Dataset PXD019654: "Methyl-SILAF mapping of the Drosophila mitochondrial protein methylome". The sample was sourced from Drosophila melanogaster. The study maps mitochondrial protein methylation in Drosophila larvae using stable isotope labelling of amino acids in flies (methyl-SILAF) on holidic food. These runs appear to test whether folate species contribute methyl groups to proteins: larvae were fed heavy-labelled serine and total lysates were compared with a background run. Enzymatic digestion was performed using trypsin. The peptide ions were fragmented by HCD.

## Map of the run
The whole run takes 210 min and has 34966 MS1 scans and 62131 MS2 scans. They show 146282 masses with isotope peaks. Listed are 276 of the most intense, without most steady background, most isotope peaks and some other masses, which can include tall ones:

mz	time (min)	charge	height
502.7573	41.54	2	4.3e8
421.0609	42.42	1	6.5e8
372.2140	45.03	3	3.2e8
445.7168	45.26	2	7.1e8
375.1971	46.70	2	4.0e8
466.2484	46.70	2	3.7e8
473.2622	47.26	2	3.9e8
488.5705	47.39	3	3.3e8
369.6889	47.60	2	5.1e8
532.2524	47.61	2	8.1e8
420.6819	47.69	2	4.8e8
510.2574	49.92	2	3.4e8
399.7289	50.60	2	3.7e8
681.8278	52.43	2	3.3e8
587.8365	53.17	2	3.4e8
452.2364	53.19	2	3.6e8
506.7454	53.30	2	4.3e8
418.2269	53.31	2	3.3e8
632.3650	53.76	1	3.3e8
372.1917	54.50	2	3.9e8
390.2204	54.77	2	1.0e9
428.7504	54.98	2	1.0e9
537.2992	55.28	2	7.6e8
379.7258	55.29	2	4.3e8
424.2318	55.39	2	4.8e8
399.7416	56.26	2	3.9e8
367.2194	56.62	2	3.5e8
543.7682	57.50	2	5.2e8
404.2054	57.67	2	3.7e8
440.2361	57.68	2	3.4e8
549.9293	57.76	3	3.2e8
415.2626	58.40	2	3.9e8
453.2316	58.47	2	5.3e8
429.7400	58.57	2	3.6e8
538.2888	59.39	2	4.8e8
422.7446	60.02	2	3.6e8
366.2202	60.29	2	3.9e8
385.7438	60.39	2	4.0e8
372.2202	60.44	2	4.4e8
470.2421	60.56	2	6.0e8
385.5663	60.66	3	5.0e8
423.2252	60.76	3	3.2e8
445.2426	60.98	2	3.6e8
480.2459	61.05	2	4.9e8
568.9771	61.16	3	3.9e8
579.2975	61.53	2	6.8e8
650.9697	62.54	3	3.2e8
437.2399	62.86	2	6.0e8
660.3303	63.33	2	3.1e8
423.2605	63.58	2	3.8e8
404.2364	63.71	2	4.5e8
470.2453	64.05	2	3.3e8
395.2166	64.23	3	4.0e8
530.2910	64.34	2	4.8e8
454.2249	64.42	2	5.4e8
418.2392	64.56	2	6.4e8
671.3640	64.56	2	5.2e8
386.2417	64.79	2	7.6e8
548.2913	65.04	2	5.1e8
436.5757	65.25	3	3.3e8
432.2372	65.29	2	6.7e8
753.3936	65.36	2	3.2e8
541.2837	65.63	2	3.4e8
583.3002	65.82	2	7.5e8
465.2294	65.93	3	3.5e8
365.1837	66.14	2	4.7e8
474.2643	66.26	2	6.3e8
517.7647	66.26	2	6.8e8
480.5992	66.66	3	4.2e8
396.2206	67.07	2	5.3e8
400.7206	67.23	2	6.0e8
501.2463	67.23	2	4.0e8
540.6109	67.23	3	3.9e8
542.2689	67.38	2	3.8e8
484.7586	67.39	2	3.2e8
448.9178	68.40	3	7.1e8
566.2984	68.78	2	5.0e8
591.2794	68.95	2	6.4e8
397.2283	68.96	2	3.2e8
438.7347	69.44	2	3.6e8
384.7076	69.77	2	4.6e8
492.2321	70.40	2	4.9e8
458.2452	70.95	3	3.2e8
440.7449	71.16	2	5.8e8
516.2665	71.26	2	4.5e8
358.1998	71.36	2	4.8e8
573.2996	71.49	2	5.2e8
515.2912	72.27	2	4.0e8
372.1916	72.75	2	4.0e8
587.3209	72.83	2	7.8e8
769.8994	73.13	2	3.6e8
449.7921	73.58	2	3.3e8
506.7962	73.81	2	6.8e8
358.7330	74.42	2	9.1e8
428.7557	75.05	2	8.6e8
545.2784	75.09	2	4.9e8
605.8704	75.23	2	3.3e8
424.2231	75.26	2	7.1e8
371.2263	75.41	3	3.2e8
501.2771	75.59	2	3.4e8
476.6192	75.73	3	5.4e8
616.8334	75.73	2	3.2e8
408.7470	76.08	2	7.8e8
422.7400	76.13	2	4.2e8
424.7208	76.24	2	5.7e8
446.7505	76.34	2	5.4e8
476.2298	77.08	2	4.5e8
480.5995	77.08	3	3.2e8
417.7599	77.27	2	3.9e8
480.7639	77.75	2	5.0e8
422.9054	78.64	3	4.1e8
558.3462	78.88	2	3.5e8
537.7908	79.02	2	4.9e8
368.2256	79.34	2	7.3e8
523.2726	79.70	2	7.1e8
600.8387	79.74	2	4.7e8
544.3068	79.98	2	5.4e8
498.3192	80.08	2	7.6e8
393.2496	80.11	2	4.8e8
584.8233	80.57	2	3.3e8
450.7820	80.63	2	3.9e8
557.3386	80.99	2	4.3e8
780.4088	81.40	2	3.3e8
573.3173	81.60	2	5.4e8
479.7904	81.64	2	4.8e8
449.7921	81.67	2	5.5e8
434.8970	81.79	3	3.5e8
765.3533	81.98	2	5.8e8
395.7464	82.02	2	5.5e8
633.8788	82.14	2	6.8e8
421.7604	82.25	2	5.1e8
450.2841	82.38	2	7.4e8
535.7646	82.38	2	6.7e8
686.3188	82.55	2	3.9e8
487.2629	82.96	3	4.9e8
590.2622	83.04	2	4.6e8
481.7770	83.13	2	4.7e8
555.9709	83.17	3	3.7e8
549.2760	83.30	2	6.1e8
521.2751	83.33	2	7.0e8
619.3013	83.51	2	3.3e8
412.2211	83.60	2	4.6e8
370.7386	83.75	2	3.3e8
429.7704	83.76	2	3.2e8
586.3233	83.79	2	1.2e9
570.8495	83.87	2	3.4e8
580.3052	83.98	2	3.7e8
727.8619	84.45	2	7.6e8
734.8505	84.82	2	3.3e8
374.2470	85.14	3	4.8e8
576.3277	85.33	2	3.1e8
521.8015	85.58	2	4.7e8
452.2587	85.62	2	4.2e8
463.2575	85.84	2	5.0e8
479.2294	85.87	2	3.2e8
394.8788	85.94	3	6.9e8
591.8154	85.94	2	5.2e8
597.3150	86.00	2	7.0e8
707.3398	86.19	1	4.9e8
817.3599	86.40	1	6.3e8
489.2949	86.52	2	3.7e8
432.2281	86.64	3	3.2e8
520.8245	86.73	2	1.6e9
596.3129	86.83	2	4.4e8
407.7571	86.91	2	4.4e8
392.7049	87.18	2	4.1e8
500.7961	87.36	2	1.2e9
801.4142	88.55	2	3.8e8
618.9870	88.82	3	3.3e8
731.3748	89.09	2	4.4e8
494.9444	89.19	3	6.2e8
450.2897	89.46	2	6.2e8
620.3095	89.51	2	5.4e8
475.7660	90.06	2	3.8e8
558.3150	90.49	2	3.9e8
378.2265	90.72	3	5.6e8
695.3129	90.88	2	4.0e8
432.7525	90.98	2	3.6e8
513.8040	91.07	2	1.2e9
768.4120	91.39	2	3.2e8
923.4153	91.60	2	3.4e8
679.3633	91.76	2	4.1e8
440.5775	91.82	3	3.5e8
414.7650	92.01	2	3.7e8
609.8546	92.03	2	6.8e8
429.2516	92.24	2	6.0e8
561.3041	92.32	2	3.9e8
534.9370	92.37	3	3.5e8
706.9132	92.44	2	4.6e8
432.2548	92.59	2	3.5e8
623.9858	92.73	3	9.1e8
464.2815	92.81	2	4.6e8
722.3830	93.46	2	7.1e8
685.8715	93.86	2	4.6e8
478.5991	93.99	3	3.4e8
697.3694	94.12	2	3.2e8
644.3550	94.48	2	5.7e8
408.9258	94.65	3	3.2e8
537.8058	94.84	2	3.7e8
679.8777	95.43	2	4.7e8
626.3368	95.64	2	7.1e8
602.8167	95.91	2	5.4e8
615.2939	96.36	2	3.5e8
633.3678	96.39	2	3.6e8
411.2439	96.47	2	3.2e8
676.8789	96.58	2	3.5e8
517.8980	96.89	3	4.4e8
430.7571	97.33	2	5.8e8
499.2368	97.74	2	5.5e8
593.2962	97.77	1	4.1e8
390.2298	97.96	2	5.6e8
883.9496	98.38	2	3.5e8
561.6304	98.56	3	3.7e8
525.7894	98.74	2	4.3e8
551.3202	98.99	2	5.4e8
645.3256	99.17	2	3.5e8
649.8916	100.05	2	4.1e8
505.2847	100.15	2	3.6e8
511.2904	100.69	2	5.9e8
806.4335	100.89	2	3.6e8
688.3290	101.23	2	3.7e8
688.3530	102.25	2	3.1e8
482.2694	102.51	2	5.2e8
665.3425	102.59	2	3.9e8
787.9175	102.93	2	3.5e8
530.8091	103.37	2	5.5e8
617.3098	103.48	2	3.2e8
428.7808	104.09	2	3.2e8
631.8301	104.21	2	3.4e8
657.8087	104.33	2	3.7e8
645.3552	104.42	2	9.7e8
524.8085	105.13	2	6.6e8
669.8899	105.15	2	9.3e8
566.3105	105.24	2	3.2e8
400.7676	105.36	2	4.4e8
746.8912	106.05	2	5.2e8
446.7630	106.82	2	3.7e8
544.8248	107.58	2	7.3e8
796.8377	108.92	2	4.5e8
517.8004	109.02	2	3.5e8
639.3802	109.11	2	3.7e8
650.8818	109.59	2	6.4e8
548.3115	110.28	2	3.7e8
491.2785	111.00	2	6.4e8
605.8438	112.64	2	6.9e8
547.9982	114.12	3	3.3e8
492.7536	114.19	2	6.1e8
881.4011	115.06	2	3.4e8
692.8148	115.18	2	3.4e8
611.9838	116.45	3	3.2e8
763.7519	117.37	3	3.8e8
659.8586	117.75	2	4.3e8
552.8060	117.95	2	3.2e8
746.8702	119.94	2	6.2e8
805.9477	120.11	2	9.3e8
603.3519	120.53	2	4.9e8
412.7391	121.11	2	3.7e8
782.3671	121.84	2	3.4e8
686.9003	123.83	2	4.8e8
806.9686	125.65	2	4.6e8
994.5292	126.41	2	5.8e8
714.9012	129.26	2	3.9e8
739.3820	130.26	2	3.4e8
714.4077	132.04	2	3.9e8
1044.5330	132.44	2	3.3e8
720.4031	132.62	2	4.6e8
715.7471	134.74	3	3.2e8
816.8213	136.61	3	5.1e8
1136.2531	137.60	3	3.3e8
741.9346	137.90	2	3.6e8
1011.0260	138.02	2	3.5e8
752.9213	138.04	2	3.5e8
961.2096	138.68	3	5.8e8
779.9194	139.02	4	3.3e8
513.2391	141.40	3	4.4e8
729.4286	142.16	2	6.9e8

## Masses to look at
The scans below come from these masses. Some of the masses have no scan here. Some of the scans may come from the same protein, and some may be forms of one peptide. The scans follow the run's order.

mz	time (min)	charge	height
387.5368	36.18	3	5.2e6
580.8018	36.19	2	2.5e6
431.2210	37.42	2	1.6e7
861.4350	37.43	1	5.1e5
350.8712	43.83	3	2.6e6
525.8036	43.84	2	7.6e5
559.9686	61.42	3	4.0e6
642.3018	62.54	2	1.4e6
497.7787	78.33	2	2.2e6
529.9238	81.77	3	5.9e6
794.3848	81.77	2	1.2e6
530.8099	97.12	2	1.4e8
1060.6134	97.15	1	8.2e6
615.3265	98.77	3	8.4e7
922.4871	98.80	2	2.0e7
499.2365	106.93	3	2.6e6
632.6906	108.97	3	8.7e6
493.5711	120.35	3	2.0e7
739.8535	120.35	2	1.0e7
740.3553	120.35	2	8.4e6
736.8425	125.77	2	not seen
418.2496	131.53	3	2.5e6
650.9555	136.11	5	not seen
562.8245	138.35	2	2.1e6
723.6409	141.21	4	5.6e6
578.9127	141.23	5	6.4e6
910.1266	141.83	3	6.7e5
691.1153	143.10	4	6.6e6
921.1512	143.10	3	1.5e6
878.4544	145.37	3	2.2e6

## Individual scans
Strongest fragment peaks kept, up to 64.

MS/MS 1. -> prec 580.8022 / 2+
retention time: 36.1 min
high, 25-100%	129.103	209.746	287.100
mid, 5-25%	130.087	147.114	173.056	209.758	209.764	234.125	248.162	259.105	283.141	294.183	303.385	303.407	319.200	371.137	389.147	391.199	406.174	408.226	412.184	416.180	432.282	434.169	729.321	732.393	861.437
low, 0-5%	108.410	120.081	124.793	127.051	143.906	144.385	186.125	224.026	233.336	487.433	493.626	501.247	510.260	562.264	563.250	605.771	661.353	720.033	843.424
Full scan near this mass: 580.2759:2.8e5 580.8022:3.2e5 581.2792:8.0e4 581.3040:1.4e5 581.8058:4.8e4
Assigned peaks: {"147.114": "y1 +K", "248.162": "y2 +T", "319.200": "y3 +A", "432.282": "y4 +I", "661.353": "y6 +ND", "732.393": "y7 +A", "861.437": "y8 +E", "729.321": "b7", "129.103": "y1-18", "130.087": "y1-17", "843.424": "y8-18", "283.141": "b3-17", "412.184": "b4-17"}
Call: NGKEANDIATK
Est. probability: 99%
Protein: Succinate--CoA ligase [ADP-forming] subunit beta, mitochondrial (ScsbetaA, Q9VHJ8)

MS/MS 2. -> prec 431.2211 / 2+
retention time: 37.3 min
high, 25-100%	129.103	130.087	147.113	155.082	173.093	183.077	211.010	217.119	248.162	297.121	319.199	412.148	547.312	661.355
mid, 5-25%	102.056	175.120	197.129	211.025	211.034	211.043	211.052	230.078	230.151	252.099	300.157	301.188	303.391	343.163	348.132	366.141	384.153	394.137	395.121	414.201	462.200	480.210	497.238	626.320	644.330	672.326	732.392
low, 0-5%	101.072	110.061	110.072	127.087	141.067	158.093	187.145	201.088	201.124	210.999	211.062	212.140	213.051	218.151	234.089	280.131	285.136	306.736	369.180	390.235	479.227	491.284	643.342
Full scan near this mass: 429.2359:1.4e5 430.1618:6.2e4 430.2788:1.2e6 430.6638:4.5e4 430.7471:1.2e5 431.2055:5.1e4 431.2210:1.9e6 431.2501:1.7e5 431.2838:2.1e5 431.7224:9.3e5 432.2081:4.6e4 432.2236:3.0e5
Against scan 1, this peptide measures about 299.16 Da lighter. Recurring here: scan 1's y1, y2, y3, y6 and y7.
Assigned peaks: {"147.113": "y1 +K", "248.162": "y2 +T", "319.199": "y3 +A", "547.312": "y5 +DI", "661.355": "y6 +N", "732.392": "y7 +A", "201.088": "b2 +EA", "129.103": "y1-18", "130.087": "y1-17", "230.151": "y2-18", "301.188": "y3-18", "643.342": "y6-18", "644.330": "y6-17", "183.077": "b2-18", "297.121": "b3-18", "412.148": "b4-18", "102.056": "a1", "173.093": "a2", "230.078": "int ND", "300.157": "int DIA", "343.163": "int NDI", "414.201": "int ANDI"}
Call: EANDIATK
Est. probability: 99%
Protein: Succinate--CoA ligase [ADP-forming] subunit beta, mitochondrial (ScsbetaA, Q9VHJ8)

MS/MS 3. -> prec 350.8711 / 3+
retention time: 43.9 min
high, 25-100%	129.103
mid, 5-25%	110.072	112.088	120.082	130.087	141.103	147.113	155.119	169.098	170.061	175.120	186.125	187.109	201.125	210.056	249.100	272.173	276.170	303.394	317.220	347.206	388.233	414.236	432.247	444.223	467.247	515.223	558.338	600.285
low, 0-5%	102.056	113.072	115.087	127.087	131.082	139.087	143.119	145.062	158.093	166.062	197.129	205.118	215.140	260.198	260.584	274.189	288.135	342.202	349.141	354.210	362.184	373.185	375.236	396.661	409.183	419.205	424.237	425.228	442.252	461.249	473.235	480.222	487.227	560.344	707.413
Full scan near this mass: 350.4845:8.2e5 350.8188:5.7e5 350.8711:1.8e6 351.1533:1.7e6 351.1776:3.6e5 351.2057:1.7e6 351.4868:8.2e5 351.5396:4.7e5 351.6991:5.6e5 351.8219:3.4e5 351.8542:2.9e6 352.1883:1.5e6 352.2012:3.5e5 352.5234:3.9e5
Assigned peaks: {"147.113": "y1 +K", "260.198": "y2 +L", "317.220": "y3 +G", "432.247": "y4 +N[Deamidated]", "560.344": "y5 +K", "707.413": "y6 +F", "354.210": "y6^2", "186.125": "b2 +GK", "129.103": "y1-18", "130.087": "y1-17", "414.236": "y4-18", "424.237": "y8-18^2", "169.098": "b2-17", "113.072": "b3-18^2", "120.082": "Imm-F"}
Call: GKGTFKN[Deamidated]GLK
Est. probability: 99%
Protein: Succinate--CoA ligase [ADP-forming] subunit beta, mitochondrial (ScsbetaA, Q9VHJ8)

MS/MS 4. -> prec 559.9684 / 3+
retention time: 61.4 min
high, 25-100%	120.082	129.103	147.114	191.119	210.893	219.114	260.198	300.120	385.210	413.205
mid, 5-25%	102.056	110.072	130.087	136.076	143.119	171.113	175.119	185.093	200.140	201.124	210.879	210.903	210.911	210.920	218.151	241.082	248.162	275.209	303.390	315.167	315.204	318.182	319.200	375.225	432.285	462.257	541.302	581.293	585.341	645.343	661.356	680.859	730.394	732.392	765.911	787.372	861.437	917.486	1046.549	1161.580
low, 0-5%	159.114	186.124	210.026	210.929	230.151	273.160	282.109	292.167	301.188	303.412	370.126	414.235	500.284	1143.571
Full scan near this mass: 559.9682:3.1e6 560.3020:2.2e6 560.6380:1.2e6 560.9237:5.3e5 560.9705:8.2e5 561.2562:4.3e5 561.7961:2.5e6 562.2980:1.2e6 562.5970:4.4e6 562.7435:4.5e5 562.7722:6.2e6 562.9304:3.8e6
Compared with scan 1, the neutral mass is about 517.29 Da heavier. Recurring here: scan 1's y1, y2, y3, y4, y6, y7 and y8.
Assigned peaks: {"147.114": "y1 +K", "248.162": "y2 +T", "319.200": "y3 +A", "432.285": "y4 +I", "661.356": "y6 +ND", "732.392": "y7 +A", "861.437": "y8 +E", "1046.549": "y10 +GK", "1161.580": "y11 +N[Deamidated]", "581.293": "y11^2", "645.343": "y12^2 +K", "680.859": "y13^2 +A", "730.394": "y14^2 +V", "765.911": "y15^2 +A", "219.114": "b2 +FA", "318.182": "b3 +V", "129.103": "y1-18", "130.087": "y1-17", "230.151": "y2-18", "301.188": "y3-18", "1143.571": "y11-18", "500.284": "b5-17", "191.119": "a2", "143.119": "int AV-28", "171.113": "int AV", "186.124": "int GK", "200.140": "int AK", "315.167": "int AKN[Deamidated]", "414.235": "int VAKN[Deamidated]", "102.056": "Imm-E", "120.082": "Imm-F"}
Call: FAVAKN[Deamidated]GKEANDIATK
Est. probability: 99%
Protein: Succinate--CoA ligase [ADP-forming] subunit beta, mitochondrial (ScsbetaA, Q9VHJ8)

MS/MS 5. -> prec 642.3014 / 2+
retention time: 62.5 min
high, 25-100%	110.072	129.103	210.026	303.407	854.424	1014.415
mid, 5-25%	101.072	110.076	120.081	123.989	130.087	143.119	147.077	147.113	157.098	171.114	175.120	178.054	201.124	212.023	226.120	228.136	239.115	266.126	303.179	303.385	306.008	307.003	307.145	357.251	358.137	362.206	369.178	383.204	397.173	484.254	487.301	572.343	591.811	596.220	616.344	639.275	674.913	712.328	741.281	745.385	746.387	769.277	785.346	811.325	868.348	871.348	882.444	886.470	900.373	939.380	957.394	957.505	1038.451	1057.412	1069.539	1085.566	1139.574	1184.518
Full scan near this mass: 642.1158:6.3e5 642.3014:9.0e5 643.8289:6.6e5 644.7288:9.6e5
Assigned peaks: {"147.077": "y1 +Q", "383.204": "y3 +HV", "484.254": "y4 +T", "785.346": "y7 +GED", "900.373": "y8 +D", "957.394": "y9 +G", "1014.415": "y10 +G", "1184.518": "y12 +GL", "157.098": "b2 +VG", "1038.451": "b11", "228.136": "y2-18", "939.380": "y9-18", "129.103": "a2", "101.072": "Imm-Q", "110.072": "Imm-H"}
Call: VGLGGDGEDTHVQ
Est. probability: 99%
Protein: Succinate--CoA ligase [ADP-forming] subunit beta, mitochondrial (ScsbetaA, Q9VHJ8)

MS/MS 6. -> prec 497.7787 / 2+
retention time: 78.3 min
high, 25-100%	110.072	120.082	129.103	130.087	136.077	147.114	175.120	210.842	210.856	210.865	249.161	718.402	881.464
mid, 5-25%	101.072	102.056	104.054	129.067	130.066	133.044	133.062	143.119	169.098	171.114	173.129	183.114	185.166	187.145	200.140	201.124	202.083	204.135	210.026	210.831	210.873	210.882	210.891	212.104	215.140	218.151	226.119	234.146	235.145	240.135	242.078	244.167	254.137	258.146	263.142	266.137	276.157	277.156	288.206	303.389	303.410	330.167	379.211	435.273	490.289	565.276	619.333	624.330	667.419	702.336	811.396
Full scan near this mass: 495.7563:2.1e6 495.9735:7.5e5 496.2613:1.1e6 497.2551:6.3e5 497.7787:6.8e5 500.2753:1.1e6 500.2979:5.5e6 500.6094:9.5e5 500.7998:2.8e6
Assigned peaks: {"147.114": "y1 +K", "276.157": "y2 +E", "490.289": "y4 +TL", "619.333": "y5 +E", "718.402": "y6 +V", "881.464": "y7 +Y", "277.156": "b2 +IY", "129.103": "y1-18", "130.087": "y1-17", "258.146": "y2-18", "249.161": "a2", "330.167": "int VET", "102.056": "Imm-E", "136.077": "Imm-Y"}
Call: IYVETLEK
Est. probability: 99%
Protein: Adenosine deaminase (Adgf-A, Q9VVK5)

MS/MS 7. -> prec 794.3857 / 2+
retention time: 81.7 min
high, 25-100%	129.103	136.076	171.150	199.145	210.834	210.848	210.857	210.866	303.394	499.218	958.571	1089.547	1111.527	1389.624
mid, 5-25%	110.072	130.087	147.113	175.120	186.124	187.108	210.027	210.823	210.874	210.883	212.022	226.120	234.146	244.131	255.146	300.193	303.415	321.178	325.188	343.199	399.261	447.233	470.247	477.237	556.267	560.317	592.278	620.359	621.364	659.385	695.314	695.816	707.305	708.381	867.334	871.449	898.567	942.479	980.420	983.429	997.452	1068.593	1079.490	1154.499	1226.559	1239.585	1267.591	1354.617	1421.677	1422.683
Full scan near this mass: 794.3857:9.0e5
Assigned peaks: none
Call: unidentified

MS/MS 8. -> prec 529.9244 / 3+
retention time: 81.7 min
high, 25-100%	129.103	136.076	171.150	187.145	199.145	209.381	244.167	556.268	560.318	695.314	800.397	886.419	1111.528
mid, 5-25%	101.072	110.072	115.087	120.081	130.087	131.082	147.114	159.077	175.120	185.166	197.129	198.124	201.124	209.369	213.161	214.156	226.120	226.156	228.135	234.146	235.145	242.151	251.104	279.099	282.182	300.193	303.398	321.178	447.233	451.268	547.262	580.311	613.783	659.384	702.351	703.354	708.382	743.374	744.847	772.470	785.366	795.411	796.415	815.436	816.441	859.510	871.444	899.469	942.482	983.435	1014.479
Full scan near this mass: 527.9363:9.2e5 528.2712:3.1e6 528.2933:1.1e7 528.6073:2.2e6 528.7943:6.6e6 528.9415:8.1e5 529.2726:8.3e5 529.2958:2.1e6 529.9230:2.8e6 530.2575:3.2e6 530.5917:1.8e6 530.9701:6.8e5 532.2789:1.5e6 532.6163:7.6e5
Assigned peaks: {"147.114": "y1 +K", "234.146": "y2 +S", "321.178": "y3 +S", "785.366": "y7", "886.419": "y8 +T", "1014.479": "y9 +Q", "1111.528": "y10 +P", "556.268": "y10^2", "613.783": "y11^2 +D", "695.314": "y12^2 +Y", "744.847": "y13^2 +V", "199.145": "b2 +VV", "702.351": "b6", "129.103": "y1-18", "130.087": "y1-17", "547.262": "y10-18^2", "171.150": "a2", "101.072": "Imm-Q", "136.076": "Imm-Y"}
Call: VVYDPQTAEELSSK and a sodium ion in place of a proton (+21.982 Da), position not fixed by the fragments
Est. probability: 90%
Protein: Succinate--CoA ligase [ADP-forming] subunit beta, mitochondrial (ScsbetaA, Q9VHJ8)

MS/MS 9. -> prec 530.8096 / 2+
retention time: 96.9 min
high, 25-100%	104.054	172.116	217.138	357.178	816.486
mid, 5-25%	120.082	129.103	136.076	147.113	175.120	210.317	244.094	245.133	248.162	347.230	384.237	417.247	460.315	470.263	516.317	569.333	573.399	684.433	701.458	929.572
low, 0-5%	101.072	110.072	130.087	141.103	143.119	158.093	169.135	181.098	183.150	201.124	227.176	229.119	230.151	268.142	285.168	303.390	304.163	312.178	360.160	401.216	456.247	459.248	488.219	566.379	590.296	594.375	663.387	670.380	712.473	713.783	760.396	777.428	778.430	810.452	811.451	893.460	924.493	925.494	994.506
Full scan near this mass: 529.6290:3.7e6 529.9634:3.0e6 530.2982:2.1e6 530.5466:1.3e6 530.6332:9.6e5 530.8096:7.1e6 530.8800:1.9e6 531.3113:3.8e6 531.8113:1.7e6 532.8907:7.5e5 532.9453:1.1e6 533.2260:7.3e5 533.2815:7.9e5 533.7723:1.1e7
Assigned peaks: {"147.113": "y1 +K", "248.162": "y2 +T", "347.230": "y3 +V", "460.315": "y4 +L", "573.399": "y5 +L", "701.458": "y6 +Q", "816.486": "y7 +D", "929.572": "y8 +I", "245.133": "b2 +MI", "360.160": "b3 +D", "488.219": "b4 +Q", "129.103": "y1-18", "130.087": "y1-17", "230.151": "y2-18", "684.433": "y6-17", "217.138": "a2", "201.124": "int VT", "227.176": "int LL", "229.119": "int ID", "244.094": "int DQ", "357.178": "int IDQ", "470.263": "int IDQL", "101.072": "Imm-Q", "104.054": "Imm-M"}
Call: MIDQLLVTK
Est. probability: 99%
Protein: Succinate--CoA ligase [ADP-forming] subunit beta, mitochondrial (ScsbetaA, Q9VHJ8)

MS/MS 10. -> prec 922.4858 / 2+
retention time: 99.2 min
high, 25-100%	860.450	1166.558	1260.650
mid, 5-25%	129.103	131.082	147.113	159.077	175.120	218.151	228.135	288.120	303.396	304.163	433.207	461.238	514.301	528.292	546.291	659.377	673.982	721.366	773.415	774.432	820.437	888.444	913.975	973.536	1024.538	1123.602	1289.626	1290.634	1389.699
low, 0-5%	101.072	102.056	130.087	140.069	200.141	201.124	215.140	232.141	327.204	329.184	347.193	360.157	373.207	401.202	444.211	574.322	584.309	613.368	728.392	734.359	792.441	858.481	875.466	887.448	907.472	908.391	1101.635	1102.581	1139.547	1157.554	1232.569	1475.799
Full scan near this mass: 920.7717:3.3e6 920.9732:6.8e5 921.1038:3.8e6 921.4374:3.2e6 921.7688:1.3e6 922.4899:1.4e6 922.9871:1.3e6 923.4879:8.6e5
Assigned peaks: {"147.113": "y1 +K", "218.151": "y2 +A", "347.193": "y3 +E", "461.238": "y4 +N", "574.322": "y5 +L", "774.432": "y7 +SL", "1024.538": "y9 +SY", "1123.602": "y10 +V", "1260.650": "y11 +H", "1389.699": "y12 +E", "228.135": "b2 +LN", "327.204": "b3 +V", "584.309": "b5 +QE", "721.366": "b6 +H", "820.437": "b7 +V", "907.472": "b8 +S", "1157.554": "b10 +YS", "129.103": "y1-18", "130.087": "y1-17", "201.124": "y2-17", "329.184": "y3-18", "444.211": "y4-17", "1139.547": "b10-18", "200.141": "a2", "792.441": "a7", "913.975": "precursor-17^2", "101.072": "Imm-Q", "102.056": "Imm-E"}
Call: LNVQEHVSYSLLNEAK
Est. probability: 99%
Protein: Succinate--CoA ligase [ADP-forming] subunit beta, mitochondrial (ScsbetaA, Q9VHJ8)

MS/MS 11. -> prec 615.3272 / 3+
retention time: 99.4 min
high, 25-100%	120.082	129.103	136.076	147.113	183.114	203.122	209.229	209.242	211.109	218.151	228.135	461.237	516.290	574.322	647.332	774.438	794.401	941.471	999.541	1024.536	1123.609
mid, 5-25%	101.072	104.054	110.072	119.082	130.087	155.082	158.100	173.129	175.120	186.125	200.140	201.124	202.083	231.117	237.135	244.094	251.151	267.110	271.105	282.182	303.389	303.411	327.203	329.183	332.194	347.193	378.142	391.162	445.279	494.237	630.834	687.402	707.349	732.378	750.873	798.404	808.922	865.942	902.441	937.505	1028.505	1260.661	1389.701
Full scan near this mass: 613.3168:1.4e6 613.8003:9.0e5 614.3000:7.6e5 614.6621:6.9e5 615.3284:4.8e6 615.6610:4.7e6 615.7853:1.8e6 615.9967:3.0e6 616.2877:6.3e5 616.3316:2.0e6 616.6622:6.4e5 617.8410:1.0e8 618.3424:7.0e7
The same neutral mass as scan 10, at another charge and at about the same time. The peaks in common include that scan's y3, y4, y5, y7, y9, y10, y11 and y12.
Assigned peaks: {"147.113": "y1 +K", "218.151": "y2 +A", "347.193": "y3 +E", "461.237": "y4 +N", "574.322": "y5 +L", "687.402": "y6 +L", "774.438": "y7 +S", "937.505": "y8 +Y", "1024.536": "y9 +S", "1123.609": "y10 +V", "1260.661": "y11 +H", "630.834": "y11^2", "1389.701": "y12 +E", "808.922": "y14^2 +VQ", "865.942": "y15^2 +N", "228.135": "b2 +LN", "327.203": "b3 +V", "129.103": "y1-18", "130.087": "y1-17", "201.124": "y2-17", "329.183": "y3-18", "750.873": "y13-17^2", "211.109": "b2-17", "200.140": "a2", "237.135": "int HV", "244.094": "int NE", "267.110": "int EH", "494.237": "int VQEH", "101.072": "Imm-Q", "110.072": "Imm-H", "136.076": "Imm-Y"}
Call: LNVQEHVSYSLLNEAK
Est. probability: 99%
Protein: Succinate--CoA ligase [ADP-forming] subunit beta, mitochondrial (ScsbetaA, Q9VHJ8)

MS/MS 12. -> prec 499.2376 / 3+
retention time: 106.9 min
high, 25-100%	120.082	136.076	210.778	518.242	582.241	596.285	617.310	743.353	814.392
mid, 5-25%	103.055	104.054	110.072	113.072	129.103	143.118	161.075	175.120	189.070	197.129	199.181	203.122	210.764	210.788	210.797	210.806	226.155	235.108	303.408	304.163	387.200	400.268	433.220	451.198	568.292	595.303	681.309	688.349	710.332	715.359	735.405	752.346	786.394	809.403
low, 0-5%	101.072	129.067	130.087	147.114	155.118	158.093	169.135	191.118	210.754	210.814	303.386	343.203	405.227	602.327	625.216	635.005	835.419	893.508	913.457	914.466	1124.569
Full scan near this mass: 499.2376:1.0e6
Assigned peaks: {"175.120": "y1 +R", "304.163": "y2 +E", "451.198": "y3 +M[Oxidation]", "582.241": "y4 +M", "681.309": "y5 +V", "752.346": "y6 +A", "433.220": "b3 +REF", "596.285": "b4 +Y", "743.353": "b5 +F", "814.392": "b6 +A", "913.457": "b7 +V", "158.093": "y1-17", "387.200": "y3-64", "518.242": "y4-64", "617.310": "y5-64", "688.349": "y6-64", "835.419": "y7-64", "405.227": "a3", "568.292": "a4", "715.359": "a5", "786.394": "a6", "104.054": "Imm-M", "120.082": "Imm-F", "136.076": "Imm-Y", "914.466": "b7 13C"}
Call: REFYFAVMM[Oxidation]ER with an M+1 precursor
Est. probability: 98%
Protein: Succinate--CoA ligase [ADP-forming] subunit beta, mitochondrial (ScsbetaA, Q9VHJ8)

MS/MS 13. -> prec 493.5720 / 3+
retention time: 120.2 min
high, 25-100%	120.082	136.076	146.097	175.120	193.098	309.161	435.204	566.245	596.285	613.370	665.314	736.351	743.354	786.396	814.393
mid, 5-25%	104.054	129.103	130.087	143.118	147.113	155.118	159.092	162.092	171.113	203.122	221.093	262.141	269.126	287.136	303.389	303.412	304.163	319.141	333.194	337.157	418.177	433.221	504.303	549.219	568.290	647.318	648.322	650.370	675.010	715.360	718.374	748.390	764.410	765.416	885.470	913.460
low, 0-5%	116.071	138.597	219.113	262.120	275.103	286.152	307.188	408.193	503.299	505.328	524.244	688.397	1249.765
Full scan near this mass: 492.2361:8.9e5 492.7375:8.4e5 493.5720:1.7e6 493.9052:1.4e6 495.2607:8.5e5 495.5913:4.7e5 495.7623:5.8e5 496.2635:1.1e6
Assigned peaks: {"175.120": "y1 +R", "304.163": "y2 +E", "435.204": "y3 +M", "566.245": "y4 +M", "665.314": "y5 +V", "736.351": "y6 +A", "286.152": "b2 +RE", "433.221": "b3 +F", "596.285": "b4 +Y", "743.354": "b5 +F", "814.393": "b6 +A", "913.460": "b7 +V", "287.136": "y2-17", "418.177": "y3-17", "549.219": "y4-17", "269.126": "b2-17", "568.290": "a4", "715.360": "a5", "786.396": "a6", "885.470": "a7", "143.118": "int AV-28", "171.113": "int AV", "219.113": "int FA", "104.054": "Imm-M", "120.082": "Imm-F", "136.076": "Imm-Y"}
Call: REFYFAVMMER
Est. probability: 99%
Protein: Succinate--CoA ligase [ADP-forming] subunit beta, mitochondrial (ScsbetaA, Q9VHJ8)

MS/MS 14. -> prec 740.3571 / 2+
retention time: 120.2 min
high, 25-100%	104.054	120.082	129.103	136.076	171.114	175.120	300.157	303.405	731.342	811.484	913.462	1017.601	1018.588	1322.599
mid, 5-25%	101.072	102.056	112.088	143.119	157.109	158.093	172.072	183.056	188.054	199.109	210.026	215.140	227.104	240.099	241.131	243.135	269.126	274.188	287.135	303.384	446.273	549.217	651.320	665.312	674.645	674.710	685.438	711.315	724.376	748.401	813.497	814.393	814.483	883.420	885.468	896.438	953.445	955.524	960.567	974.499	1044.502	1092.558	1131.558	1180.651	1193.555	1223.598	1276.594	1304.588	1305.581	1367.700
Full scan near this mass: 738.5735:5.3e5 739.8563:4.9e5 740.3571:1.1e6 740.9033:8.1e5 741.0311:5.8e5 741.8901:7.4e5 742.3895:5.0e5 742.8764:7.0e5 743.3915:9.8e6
Assigned peaks: {"175.120": "y1 +R", "665.312": "y5", "883.420": "y7 +FA", "1193.555": "y9 +FY", "1322.599": "y10 +E", "814.393": "b6", "913.462": "b7 +V", "1044.502": "b8 +M", "1304.588": "b10 +ME", "157.109": "y1-18", "158.093": "y1-17", "287.135": "y2-17", "549.217": "y4-17", "1305.581": "y10-17", "269.126": "b2-17", "896.438": "b7-17", "885.468": "a7", "1276.594": "a10", "731.342": "precursor-17^2", "102.056": "Imm-E", "104.054": "Imm-M", "112.088": "Imm-R-17", "120.082": "Imm-F", "136.076": "Imm-Y"}
Call: REFYFAVMMER with an M+1 precursor
Est. probability: 99%
Protein: Succinate--CoA ligase [ADP-forming] subunit beta, mitochondrial (ScsbetaA, Q9VHJ8)

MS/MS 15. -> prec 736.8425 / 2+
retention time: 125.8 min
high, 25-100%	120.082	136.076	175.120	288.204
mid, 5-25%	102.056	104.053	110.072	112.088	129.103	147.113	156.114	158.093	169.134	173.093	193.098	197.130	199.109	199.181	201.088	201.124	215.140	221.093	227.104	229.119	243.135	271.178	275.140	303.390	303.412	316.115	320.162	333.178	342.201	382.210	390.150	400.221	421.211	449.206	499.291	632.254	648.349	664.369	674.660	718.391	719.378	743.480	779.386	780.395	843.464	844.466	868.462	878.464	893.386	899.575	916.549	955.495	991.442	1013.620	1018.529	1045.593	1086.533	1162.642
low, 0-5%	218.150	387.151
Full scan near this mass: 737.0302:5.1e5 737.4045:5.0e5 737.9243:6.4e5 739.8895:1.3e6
Assigned peaks: {"147.113": "y1 +K", "218.150": "y2 +A", "333.178": "y3 +D", "664.369": "y6 +FAL", "868.462": "y8 +GF", "955.495": "y9 +S", "1086.533": "y10 +M", "201.088": "b2 +AE", "316.115": "b3 +D", "387.151": "b4 +A", "129.103": "y1-18", "201.124": "y2-17", "499.291": "y5-18", "173.093": "a2", "102.056": "Imm-E", "104.053": "Imm-M", "120.082": "Imm-F"}
Call: AEDAMSGFFALDAK
Est. probability: 99%
Protein: Succinate--CoA ligase [ADP-forming] subunit beta, mitochondrial (ScsbetaA, Q9VHJ8)

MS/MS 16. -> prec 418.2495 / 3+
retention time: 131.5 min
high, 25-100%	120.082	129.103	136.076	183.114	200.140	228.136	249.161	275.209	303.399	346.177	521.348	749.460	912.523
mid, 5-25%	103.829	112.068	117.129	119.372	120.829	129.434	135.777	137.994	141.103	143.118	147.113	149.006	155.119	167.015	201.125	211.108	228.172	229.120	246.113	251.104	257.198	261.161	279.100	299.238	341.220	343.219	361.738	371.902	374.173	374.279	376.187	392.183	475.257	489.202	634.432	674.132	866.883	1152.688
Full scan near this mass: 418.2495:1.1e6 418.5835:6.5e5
Assigned peaks: {"147.113": "y1 +K", "275.209": "y2 +K", "374.279": "y3 +V", "521.348": "y4 +F", "634.432": "y5 +L", "749.460": "y6 +D", "912.523": "y7 +Y", "228.136": "b2 +LN", "341.220": "b3 +L", "129.103": "y1-18", "257.198": "y2-18", "211.108": "b2-17", "200.140": "a2", "201.125": "int DL-28", "228.172": "int VK", "229.120": "int DL", "251.104": "int YD-28", "261.161": "int LF", "279.100": "int YD", "376.187": "int DLF", "392.183": "int LYD", "475.257": "int DLFV", "120.082": "Imm-F", "136.076": "Imm-Y"}
Call: LNLYDLFVKK
Est. probability: 99%
Protein: Succinate--CoA ligase [ADP-forming] subunit beta, mitochondrial (ScsbetaA, Q9VHJ8)

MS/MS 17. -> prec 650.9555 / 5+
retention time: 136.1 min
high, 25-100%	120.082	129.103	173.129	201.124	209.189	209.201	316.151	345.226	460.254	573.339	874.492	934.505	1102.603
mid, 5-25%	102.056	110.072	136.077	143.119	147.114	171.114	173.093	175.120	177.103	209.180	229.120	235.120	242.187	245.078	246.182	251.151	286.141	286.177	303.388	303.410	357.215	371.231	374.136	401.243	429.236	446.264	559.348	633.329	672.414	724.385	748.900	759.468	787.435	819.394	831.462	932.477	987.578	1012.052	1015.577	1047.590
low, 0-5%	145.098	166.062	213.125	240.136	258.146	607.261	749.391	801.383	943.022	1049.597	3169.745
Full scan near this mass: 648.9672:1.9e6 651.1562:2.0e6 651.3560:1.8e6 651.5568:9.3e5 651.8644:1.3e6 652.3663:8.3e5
Assigned peaks: {"175.120": "y1 +R", "345.226": "y3 +GI", "460.254": "y4 +D", "573.339": "y5 +L", "672.414": "y6 +V", "787.435": "y7 +D", "934.505": "y8 +F", "1047.590": "y9 +I", "748.900": "y13^2", "943.022": "y16^2 +LFK", "242.187": "b2 +LK", "371.231": "b3 +E", "633.329": "b5 +FD", "819.394": "b7 +EG", "932.477": "b8 +L", "801.383": "b7-18", "286.141": "int LDG", "102.056": "Imm-E", "110.072": "Imm-H", "120.082": "Imm-F"}
Call: LKEFDEGLVTPHLFKPSQHIFDVLDGIR
Est. probability: 99%
Protein: Adenosine deaminase (Adgf-A, Q9VVK5)

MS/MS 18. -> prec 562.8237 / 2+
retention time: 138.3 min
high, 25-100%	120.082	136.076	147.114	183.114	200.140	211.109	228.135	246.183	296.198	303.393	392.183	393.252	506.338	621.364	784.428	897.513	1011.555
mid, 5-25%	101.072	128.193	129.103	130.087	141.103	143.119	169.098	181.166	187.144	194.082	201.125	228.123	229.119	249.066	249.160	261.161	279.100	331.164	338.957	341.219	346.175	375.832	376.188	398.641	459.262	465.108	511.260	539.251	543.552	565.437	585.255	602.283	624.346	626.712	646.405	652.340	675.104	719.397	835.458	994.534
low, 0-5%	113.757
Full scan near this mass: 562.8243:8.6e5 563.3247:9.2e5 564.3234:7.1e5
Against scan 16, this peptide measures about 128.09 Da lighter. Recurring here: scan 16's b2, b3 and y1. Shifted by that mass: scan 16's y3 to 246.183 (y2 here), y4 to 393.252 (y3 here), y5 to 506.338 (y4 here), y6 to 621.364 (y5 here), y7 to 784.428 (y6 here).
Assigned peaks: {"147.114": "y1 +K", "246.183": "y2 +V", "393.252": "y3 +F", "506.338": "y4 +L", "621.364": "y5 +D", "784.428": "y6 +Y", "897.513": "y7 +L", "1011.555": "y8 +N", "228.135": "b2 +LN", "341.219": "b3 +L", "129.103": "y1-18", "130.087": "y1-17", "994.534": "y8-17", "211.109": "b2-17", "602.283": "b5-17", "200.140": "a2", "201.125": "int DL-28", "229.119": "int DL", "261.161": "int LF", "279.100": "int YD", "376.188": "int DLF", "392.183": "int LYD", "539.251": "int YDLF", "120.082": "Imm-F", "136.076": "Imm-Y"}
Call: LNLYDLFVK
Est. probability: 99%
Protein: Succinate--CoA ligase [ADP-forming] subunit beta, mitochondrial (ScsbetaA, Q9VHJ8)

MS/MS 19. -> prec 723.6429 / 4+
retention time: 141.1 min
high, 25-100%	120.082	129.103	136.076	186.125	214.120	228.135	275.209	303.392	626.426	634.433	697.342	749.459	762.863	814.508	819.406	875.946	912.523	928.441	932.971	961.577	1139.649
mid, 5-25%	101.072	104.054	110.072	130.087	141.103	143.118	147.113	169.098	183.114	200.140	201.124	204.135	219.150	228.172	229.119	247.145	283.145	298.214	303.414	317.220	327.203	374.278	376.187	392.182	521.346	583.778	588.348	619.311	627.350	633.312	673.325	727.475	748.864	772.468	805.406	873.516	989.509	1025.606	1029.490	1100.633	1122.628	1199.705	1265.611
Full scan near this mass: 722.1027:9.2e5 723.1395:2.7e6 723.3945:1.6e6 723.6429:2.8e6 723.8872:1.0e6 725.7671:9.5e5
Assigned peaks: {"147.113": "y1 +K", "275.209": "y2 +K", "374.278": "y3 +V", "521.346": "y4 +F", "634.433": "y5 +L", "749.459": "y6 +D", "912.523": "y7 +Y", "1025.606": "y8 +L", "1139.649": "y9 +N", "228.172": "b2 +KV", "627.350": "b7", "928.441": "b10 +GED", "1029.490": "b11 +T", "583.778": "b12^2 +H", "1265.611": "b13 +V", "633.312": "b13^2", "697.342": "b14^2 +Q", "762.863": "b15^2 +M", "819.406": "b16^2 +L", "875.946": "b17^2 +L", "932.971": "b18^2 +N", "989.509": "b19^2 +L", "129.103": "y1-18", "130.087": "y1-17", "1122.628": "y9-17", "219.150": "b5-18^2", "200.140": "int VQ-28", "201.124": "int DL-28", "228.135": "int VQ", "229.119": "int DL", "247.145": "int FV", "327.203": "int VGLG", "376.187": "int DLF", "392.182": "int LYD", "101.072": "Imm-Q", "104.054": "Imm-M", "110.072": "Imm-H", "120.082": "Imm-F", "136.076": "Imm-Y"}
Call: KVGLGGDGEDTHVQMLLNLYDLFVKK with an M+2 precursor
Est. probability: 99%
Protein: Succinate--CoA ligase [ADP-forming] subunit beta, mitochondrial (ScsbetaA, Q9VHJ8)

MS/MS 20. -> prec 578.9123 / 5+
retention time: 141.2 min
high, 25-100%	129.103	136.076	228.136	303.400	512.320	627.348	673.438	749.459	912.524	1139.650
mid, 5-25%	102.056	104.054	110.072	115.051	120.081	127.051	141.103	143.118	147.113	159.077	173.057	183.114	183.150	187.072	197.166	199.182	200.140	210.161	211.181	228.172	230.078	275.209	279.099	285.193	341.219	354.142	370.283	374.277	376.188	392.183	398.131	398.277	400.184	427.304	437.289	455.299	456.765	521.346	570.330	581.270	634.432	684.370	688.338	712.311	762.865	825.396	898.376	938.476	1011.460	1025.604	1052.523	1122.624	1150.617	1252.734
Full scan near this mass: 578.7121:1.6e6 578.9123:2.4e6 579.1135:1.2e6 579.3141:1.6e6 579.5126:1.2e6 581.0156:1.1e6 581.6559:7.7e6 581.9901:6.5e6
Assigned peaks: {"147.113": "y1 +K", "275.209": "y2 +K", "374.277": "y3 +V", "521.346": "y4 +F", "634.432": "y5 +L", "749.459": "y6 +D", "912.524": "y7 +Y", "456.765": "y7^2", "1025.604": "y8 +L", "1139.650": "y9 +N", "570.330": "y9^2", "1252.734": "y10 +L", "228.172": "b2 +KV", "285.193": "b3 +G", "398.277": "b4 +L", "455.299": "b5 +G", "512.320": "b6 +G", "627.348": "b7 +D", "684.370": "b8 +G", "762.865": "b15^2", "129.103": "y1-18", "1122.624": "y9-17", "210.161": "b2-18", "437.289": "b5-18", "688.338": "b14-18^2", "370.283": "a4", "427.304": "a5", "115.051": "int GG", "159.077": "int GE-28", "173.057": "int GD", "187.072": "int GE", "200.140": "int VQ-28", "228.136": "int VQ", "230.078": "int GGD", "279.099": "int YD", "341.219": "int LLN", "354.142": "int DTH", "376.188": "int DLF", "392.183": "int LYD", "102.056": "Imm-E", "104.054": "Imm-M", "110.072": "Imm-H", "120.081": "Imm-F", "136.076": "Imm-Y"}
Call: KVGLGGDGEDTHVQMLLNLYDLFVKK with an M+1 precursor
Est. probability: 99%
Protein: Succinate--CoA ligase [ADP-forming] subunit beta, mitochondrial (ScsbetaA, Q9VHJ8)

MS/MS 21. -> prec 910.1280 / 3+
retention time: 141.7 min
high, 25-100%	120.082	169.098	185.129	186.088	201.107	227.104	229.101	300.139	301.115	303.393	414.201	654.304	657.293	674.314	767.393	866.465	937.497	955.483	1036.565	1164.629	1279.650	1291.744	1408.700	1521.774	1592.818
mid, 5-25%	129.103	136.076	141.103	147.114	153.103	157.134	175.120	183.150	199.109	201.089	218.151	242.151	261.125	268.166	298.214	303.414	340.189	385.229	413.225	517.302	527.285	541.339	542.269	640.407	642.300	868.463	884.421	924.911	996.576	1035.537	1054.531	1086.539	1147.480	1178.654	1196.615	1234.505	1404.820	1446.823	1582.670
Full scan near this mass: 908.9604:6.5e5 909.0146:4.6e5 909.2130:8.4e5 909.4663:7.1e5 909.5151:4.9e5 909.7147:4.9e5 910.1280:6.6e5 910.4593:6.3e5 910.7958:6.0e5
Relative to scan 15, this peptide measures about 1255.69 Da heavier. The peaks in common include scan 15's y1, y2, y8, y9 and y10.
Assigned peaks: {"147.114": "y1 +K", "218.151": "y2 +A", "517.302": "y5 +ALD", "868.463": "y8 +GFF", "955.483": "y9 +S", "1086.539": "y10 +M", "541.339": "b5", "640.407": "b6 +V", "385.229": "b7^2 +E", "996.576": "b9 +IN", "129.103": "y1-18", "227.104": "b2-17", "120.082": "Imm-F", "136.076": "Imm-Y"}
Call: KDALLVEINPYAEDAMSGFFALDAK
Est. probability: 90%
Protein: Succinate--CoA ligase [ADP-forming] subunit beta, mitochondrial (ScsbetaA, Q9VHJ8)

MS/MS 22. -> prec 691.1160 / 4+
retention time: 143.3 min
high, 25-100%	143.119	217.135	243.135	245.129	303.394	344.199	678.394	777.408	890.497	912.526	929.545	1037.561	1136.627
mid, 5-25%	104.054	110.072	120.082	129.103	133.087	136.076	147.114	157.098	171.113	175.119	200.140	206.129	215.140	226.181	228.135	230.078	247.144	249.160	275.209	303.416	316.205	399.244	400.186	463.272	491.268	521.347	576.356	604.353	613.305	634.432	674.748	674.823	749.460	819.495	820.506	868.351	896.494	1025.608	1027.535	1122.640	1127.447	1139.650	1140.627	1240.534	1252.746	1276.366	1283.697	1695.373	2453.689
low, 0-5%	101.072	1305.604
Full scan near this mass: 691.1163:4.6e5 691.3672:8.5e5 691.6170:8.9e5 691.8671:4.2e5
Against scan 16, the neutral mass is about 1508.71 Da heavier. Recurring here: that scan's y1, y2, y4, y5, y6 and y7.
Assigned peaks: {"147.114": "y1 +K", "275.209": "y2 +K", "521.347": "y4 +FV", "634.432": "y5 +L", "749.460": "y6 +D", "912.526": "y7 +Y", "1025.608": "y8 +L", "1139.650": "y9 +N", "1252.746": "y10 +L", "157.098": "b2 +VG", "129.103": "a2", "228.135": "int GLG", "230.078": "int GGD", "101.072": "Imm-Q", "104.054": "Imm-M", "110.072": "Imm-H", "120.082": "Imm-F", "136.076": "Imm-Y"}
Call: VGLGGDGEDTHVQMLLNLYDLFVKK
Est. probability: 90%
Protein: Succinate--CoA ligase [ADP-forming] subunit beta, mitochondrial (ScsbetaA, Q9VHJ8)

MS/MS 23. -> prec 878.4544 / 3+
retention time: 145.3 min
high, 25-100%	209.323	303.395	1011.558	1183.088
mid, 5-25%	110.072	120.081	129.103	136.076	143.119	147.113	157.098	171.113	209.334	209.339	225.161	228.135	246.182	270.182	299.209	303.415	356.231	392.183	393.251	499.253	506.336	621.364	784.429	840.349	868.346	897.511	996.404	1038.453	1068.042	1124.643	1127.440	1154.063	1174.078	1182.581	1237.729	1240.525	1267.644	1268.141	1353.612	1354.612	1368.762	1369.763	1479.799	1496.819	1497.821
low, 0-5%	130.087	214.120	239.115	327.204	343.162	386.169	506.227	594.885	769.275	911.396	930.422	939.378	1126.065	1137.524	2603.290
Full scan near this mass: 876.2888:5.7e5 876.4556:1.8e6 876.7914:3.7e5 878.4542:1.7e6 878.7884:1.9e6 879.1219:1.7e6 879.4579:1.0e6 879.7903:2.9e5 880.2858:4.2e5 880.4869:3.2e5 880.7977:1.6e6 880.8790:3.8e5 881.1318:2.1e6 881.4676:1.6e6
Compared with scan 22, the neutral mass is about 128.09 Da lighter. Recurring here: scan 22's b2 and y1. Moved by the same mass: scan 22's y4 to 393.251 (y3 here), y5 to 506.336 (y4 here), y6 to 621.364 (y5 here), y7 to 784.429 (y6 here), y8 to 897.511 (y7 here).
Assigned peaks: {"147.113": "y1 +K", "246.182": "y2 +V", "393.251": "y3 +F", "506.336": "y4 +L", "621.364": "y5 +D", "784.429": "y6 +Y", "897.511": "y7 +L", "1011.558": "y8 +N", "1124.643": "y9 +L", "1237.729": "y10 +L", "1368.762": "y11 +M", "1496.819": "y12 +Q", "1068.042": "y18^2", "1182.581": "y21^2 +GGD", "1267.644": "y23^2 +GL", "157.098": "b2 +VG", "270.182": "b3 +L", "327.204": "b4 +G", "499.253": "b6 +GD", "1038.453": "b11", "1137.524": "b12 +V", "130.087": "y1-17", "1479.799": "y12-17", "1174.078": "y21-17^2", "129.103": "a2", "299.209": "a4", "143.119": "int GL-28", "171.113": "int GL", "228.135": "int VQ", "239.115": "int TH", "343.162": "int LGGD", "392.183": "int LYD", "506.227": "int NLYD", "110.072": "Imm-H", "120.081": "Imm-F", "136.076": "Imm-Y", "1183.088": "y21^2 13C", "1268.141": "y23^2 13C", "1369.763": "y11 13C", "1497.821": "y12 13C"}
Call: VGLGGDGEDTHVQMLLNLYDLFVK
Est. probability: 99%
Protein: Succinate--CoA ligase [ADP-forming] subunit beta, mitochondrial (ScsbetaA, Q9VHJ8)

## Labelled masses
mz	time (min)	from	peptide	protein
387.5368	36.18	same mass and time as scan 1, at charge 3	NGKEANDIATK	ScsbetaA
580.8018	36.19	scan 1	NGKEANDIATK	ScsbetaA
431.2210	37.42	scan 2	EANDIATK	ScsbetaA
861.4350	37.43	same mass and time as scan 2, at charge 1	EANDIATK	ScsbetaA
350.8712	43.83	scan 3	GKGTFKN[Deamidated]GLK	ScsbetaA
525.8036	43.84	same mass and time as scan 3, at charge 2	GKGTFKN[Deamidated]GLK	ScsbetaA
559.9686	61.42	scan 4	FAVAKN[Deamidated]GKEANDIATK	ScsbetaA
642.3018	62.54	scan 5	VGLGGDGEDTHVQ	ScsbetaA
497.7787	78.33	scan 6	IYVETLEK	Adgf-A
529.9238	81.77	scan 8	VVYDPQTAEELSSK and a sodium ion in place of a proton (+21.982 Da), position not fixed by the fragments	ScsbetaA
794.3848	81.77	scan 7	no label	-
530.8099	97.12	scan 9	MIDQLLVTK	ScsbetaA
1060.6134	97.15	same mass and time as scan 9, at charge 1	MIDQLLVTK	ScsbetaA
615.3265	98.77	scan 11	LNVQEHVSYSLLNEAK	ScsbetaA
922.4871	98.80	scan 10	LNVQEHVSYSLLNEAK	ScsbetaA
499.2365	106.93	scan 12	REFYFAVMM[Oxidation]ER with an M+1 precursor	ScsbetaA
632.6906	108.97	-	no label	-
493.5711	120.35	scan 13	REFYFAVMMER	ScsbetaA
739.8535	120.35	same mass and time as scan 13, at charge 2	REFYFAVMMER	ScsbetaA
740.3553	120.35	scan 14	REFYFAVMMER with an M+1 precursor	ScsbetaA
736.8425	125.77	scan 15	AEDAMSGFFALDAK	ScsbetaA
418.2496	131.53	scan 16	LNLYDLFVKK	ScsbetaA
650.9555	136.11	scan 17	LKEFDEGLVTPHLFKPSQHIFDVLDGIR	Adgf-A
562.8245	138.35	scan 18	LNLYDLFVK	ScsbetaA
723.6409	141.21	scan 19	KVGLGGDGEDTHVQMLLNLYDLFVKK with an M+2 precursor	ScsbetaA
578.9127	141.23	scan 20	KVGLGGDGEDTHVQMLLNLYDLFVKK with an M+1 precursor	ScsbetaA
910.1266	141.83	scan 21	KDALLVEINPYAEDAMSGFFALDAK	ScsbetaA
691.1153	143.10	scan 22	VGLGGDGEDTHVQMLLNLYDLFVKK	ScsbetaA
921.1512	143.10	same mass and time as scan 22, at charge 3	VGLGGDGEDTHVQMLLNLYDLFVKK	ScsbetaA
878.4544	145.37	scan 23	VGLGGDGEDTHVQMLLNLYDLFVK	ScsbetaA

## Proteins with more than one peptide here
- Scans 1, 2, 3, 4, 5, 8, 9, 10, 11, 12, 13, 14, 15, 16, 18, 19, 20, 21, 22 and 23: 16 peptides of Succinate--CoA ligase [ADP-forming] subunit beta, mitochondrial (ScsbetaA, Q9VHJ8). These scans cover residues 38-53, 59-74, 92-101, 106-128, 150-160 and 210-259 of its 502 residues.
- Scans 6 and 17: 2 peptides of Adenosine deaminase (Adgf-A, Q9VVK5). These scans cover residues 104-131 and 301-308 of its 553 residues.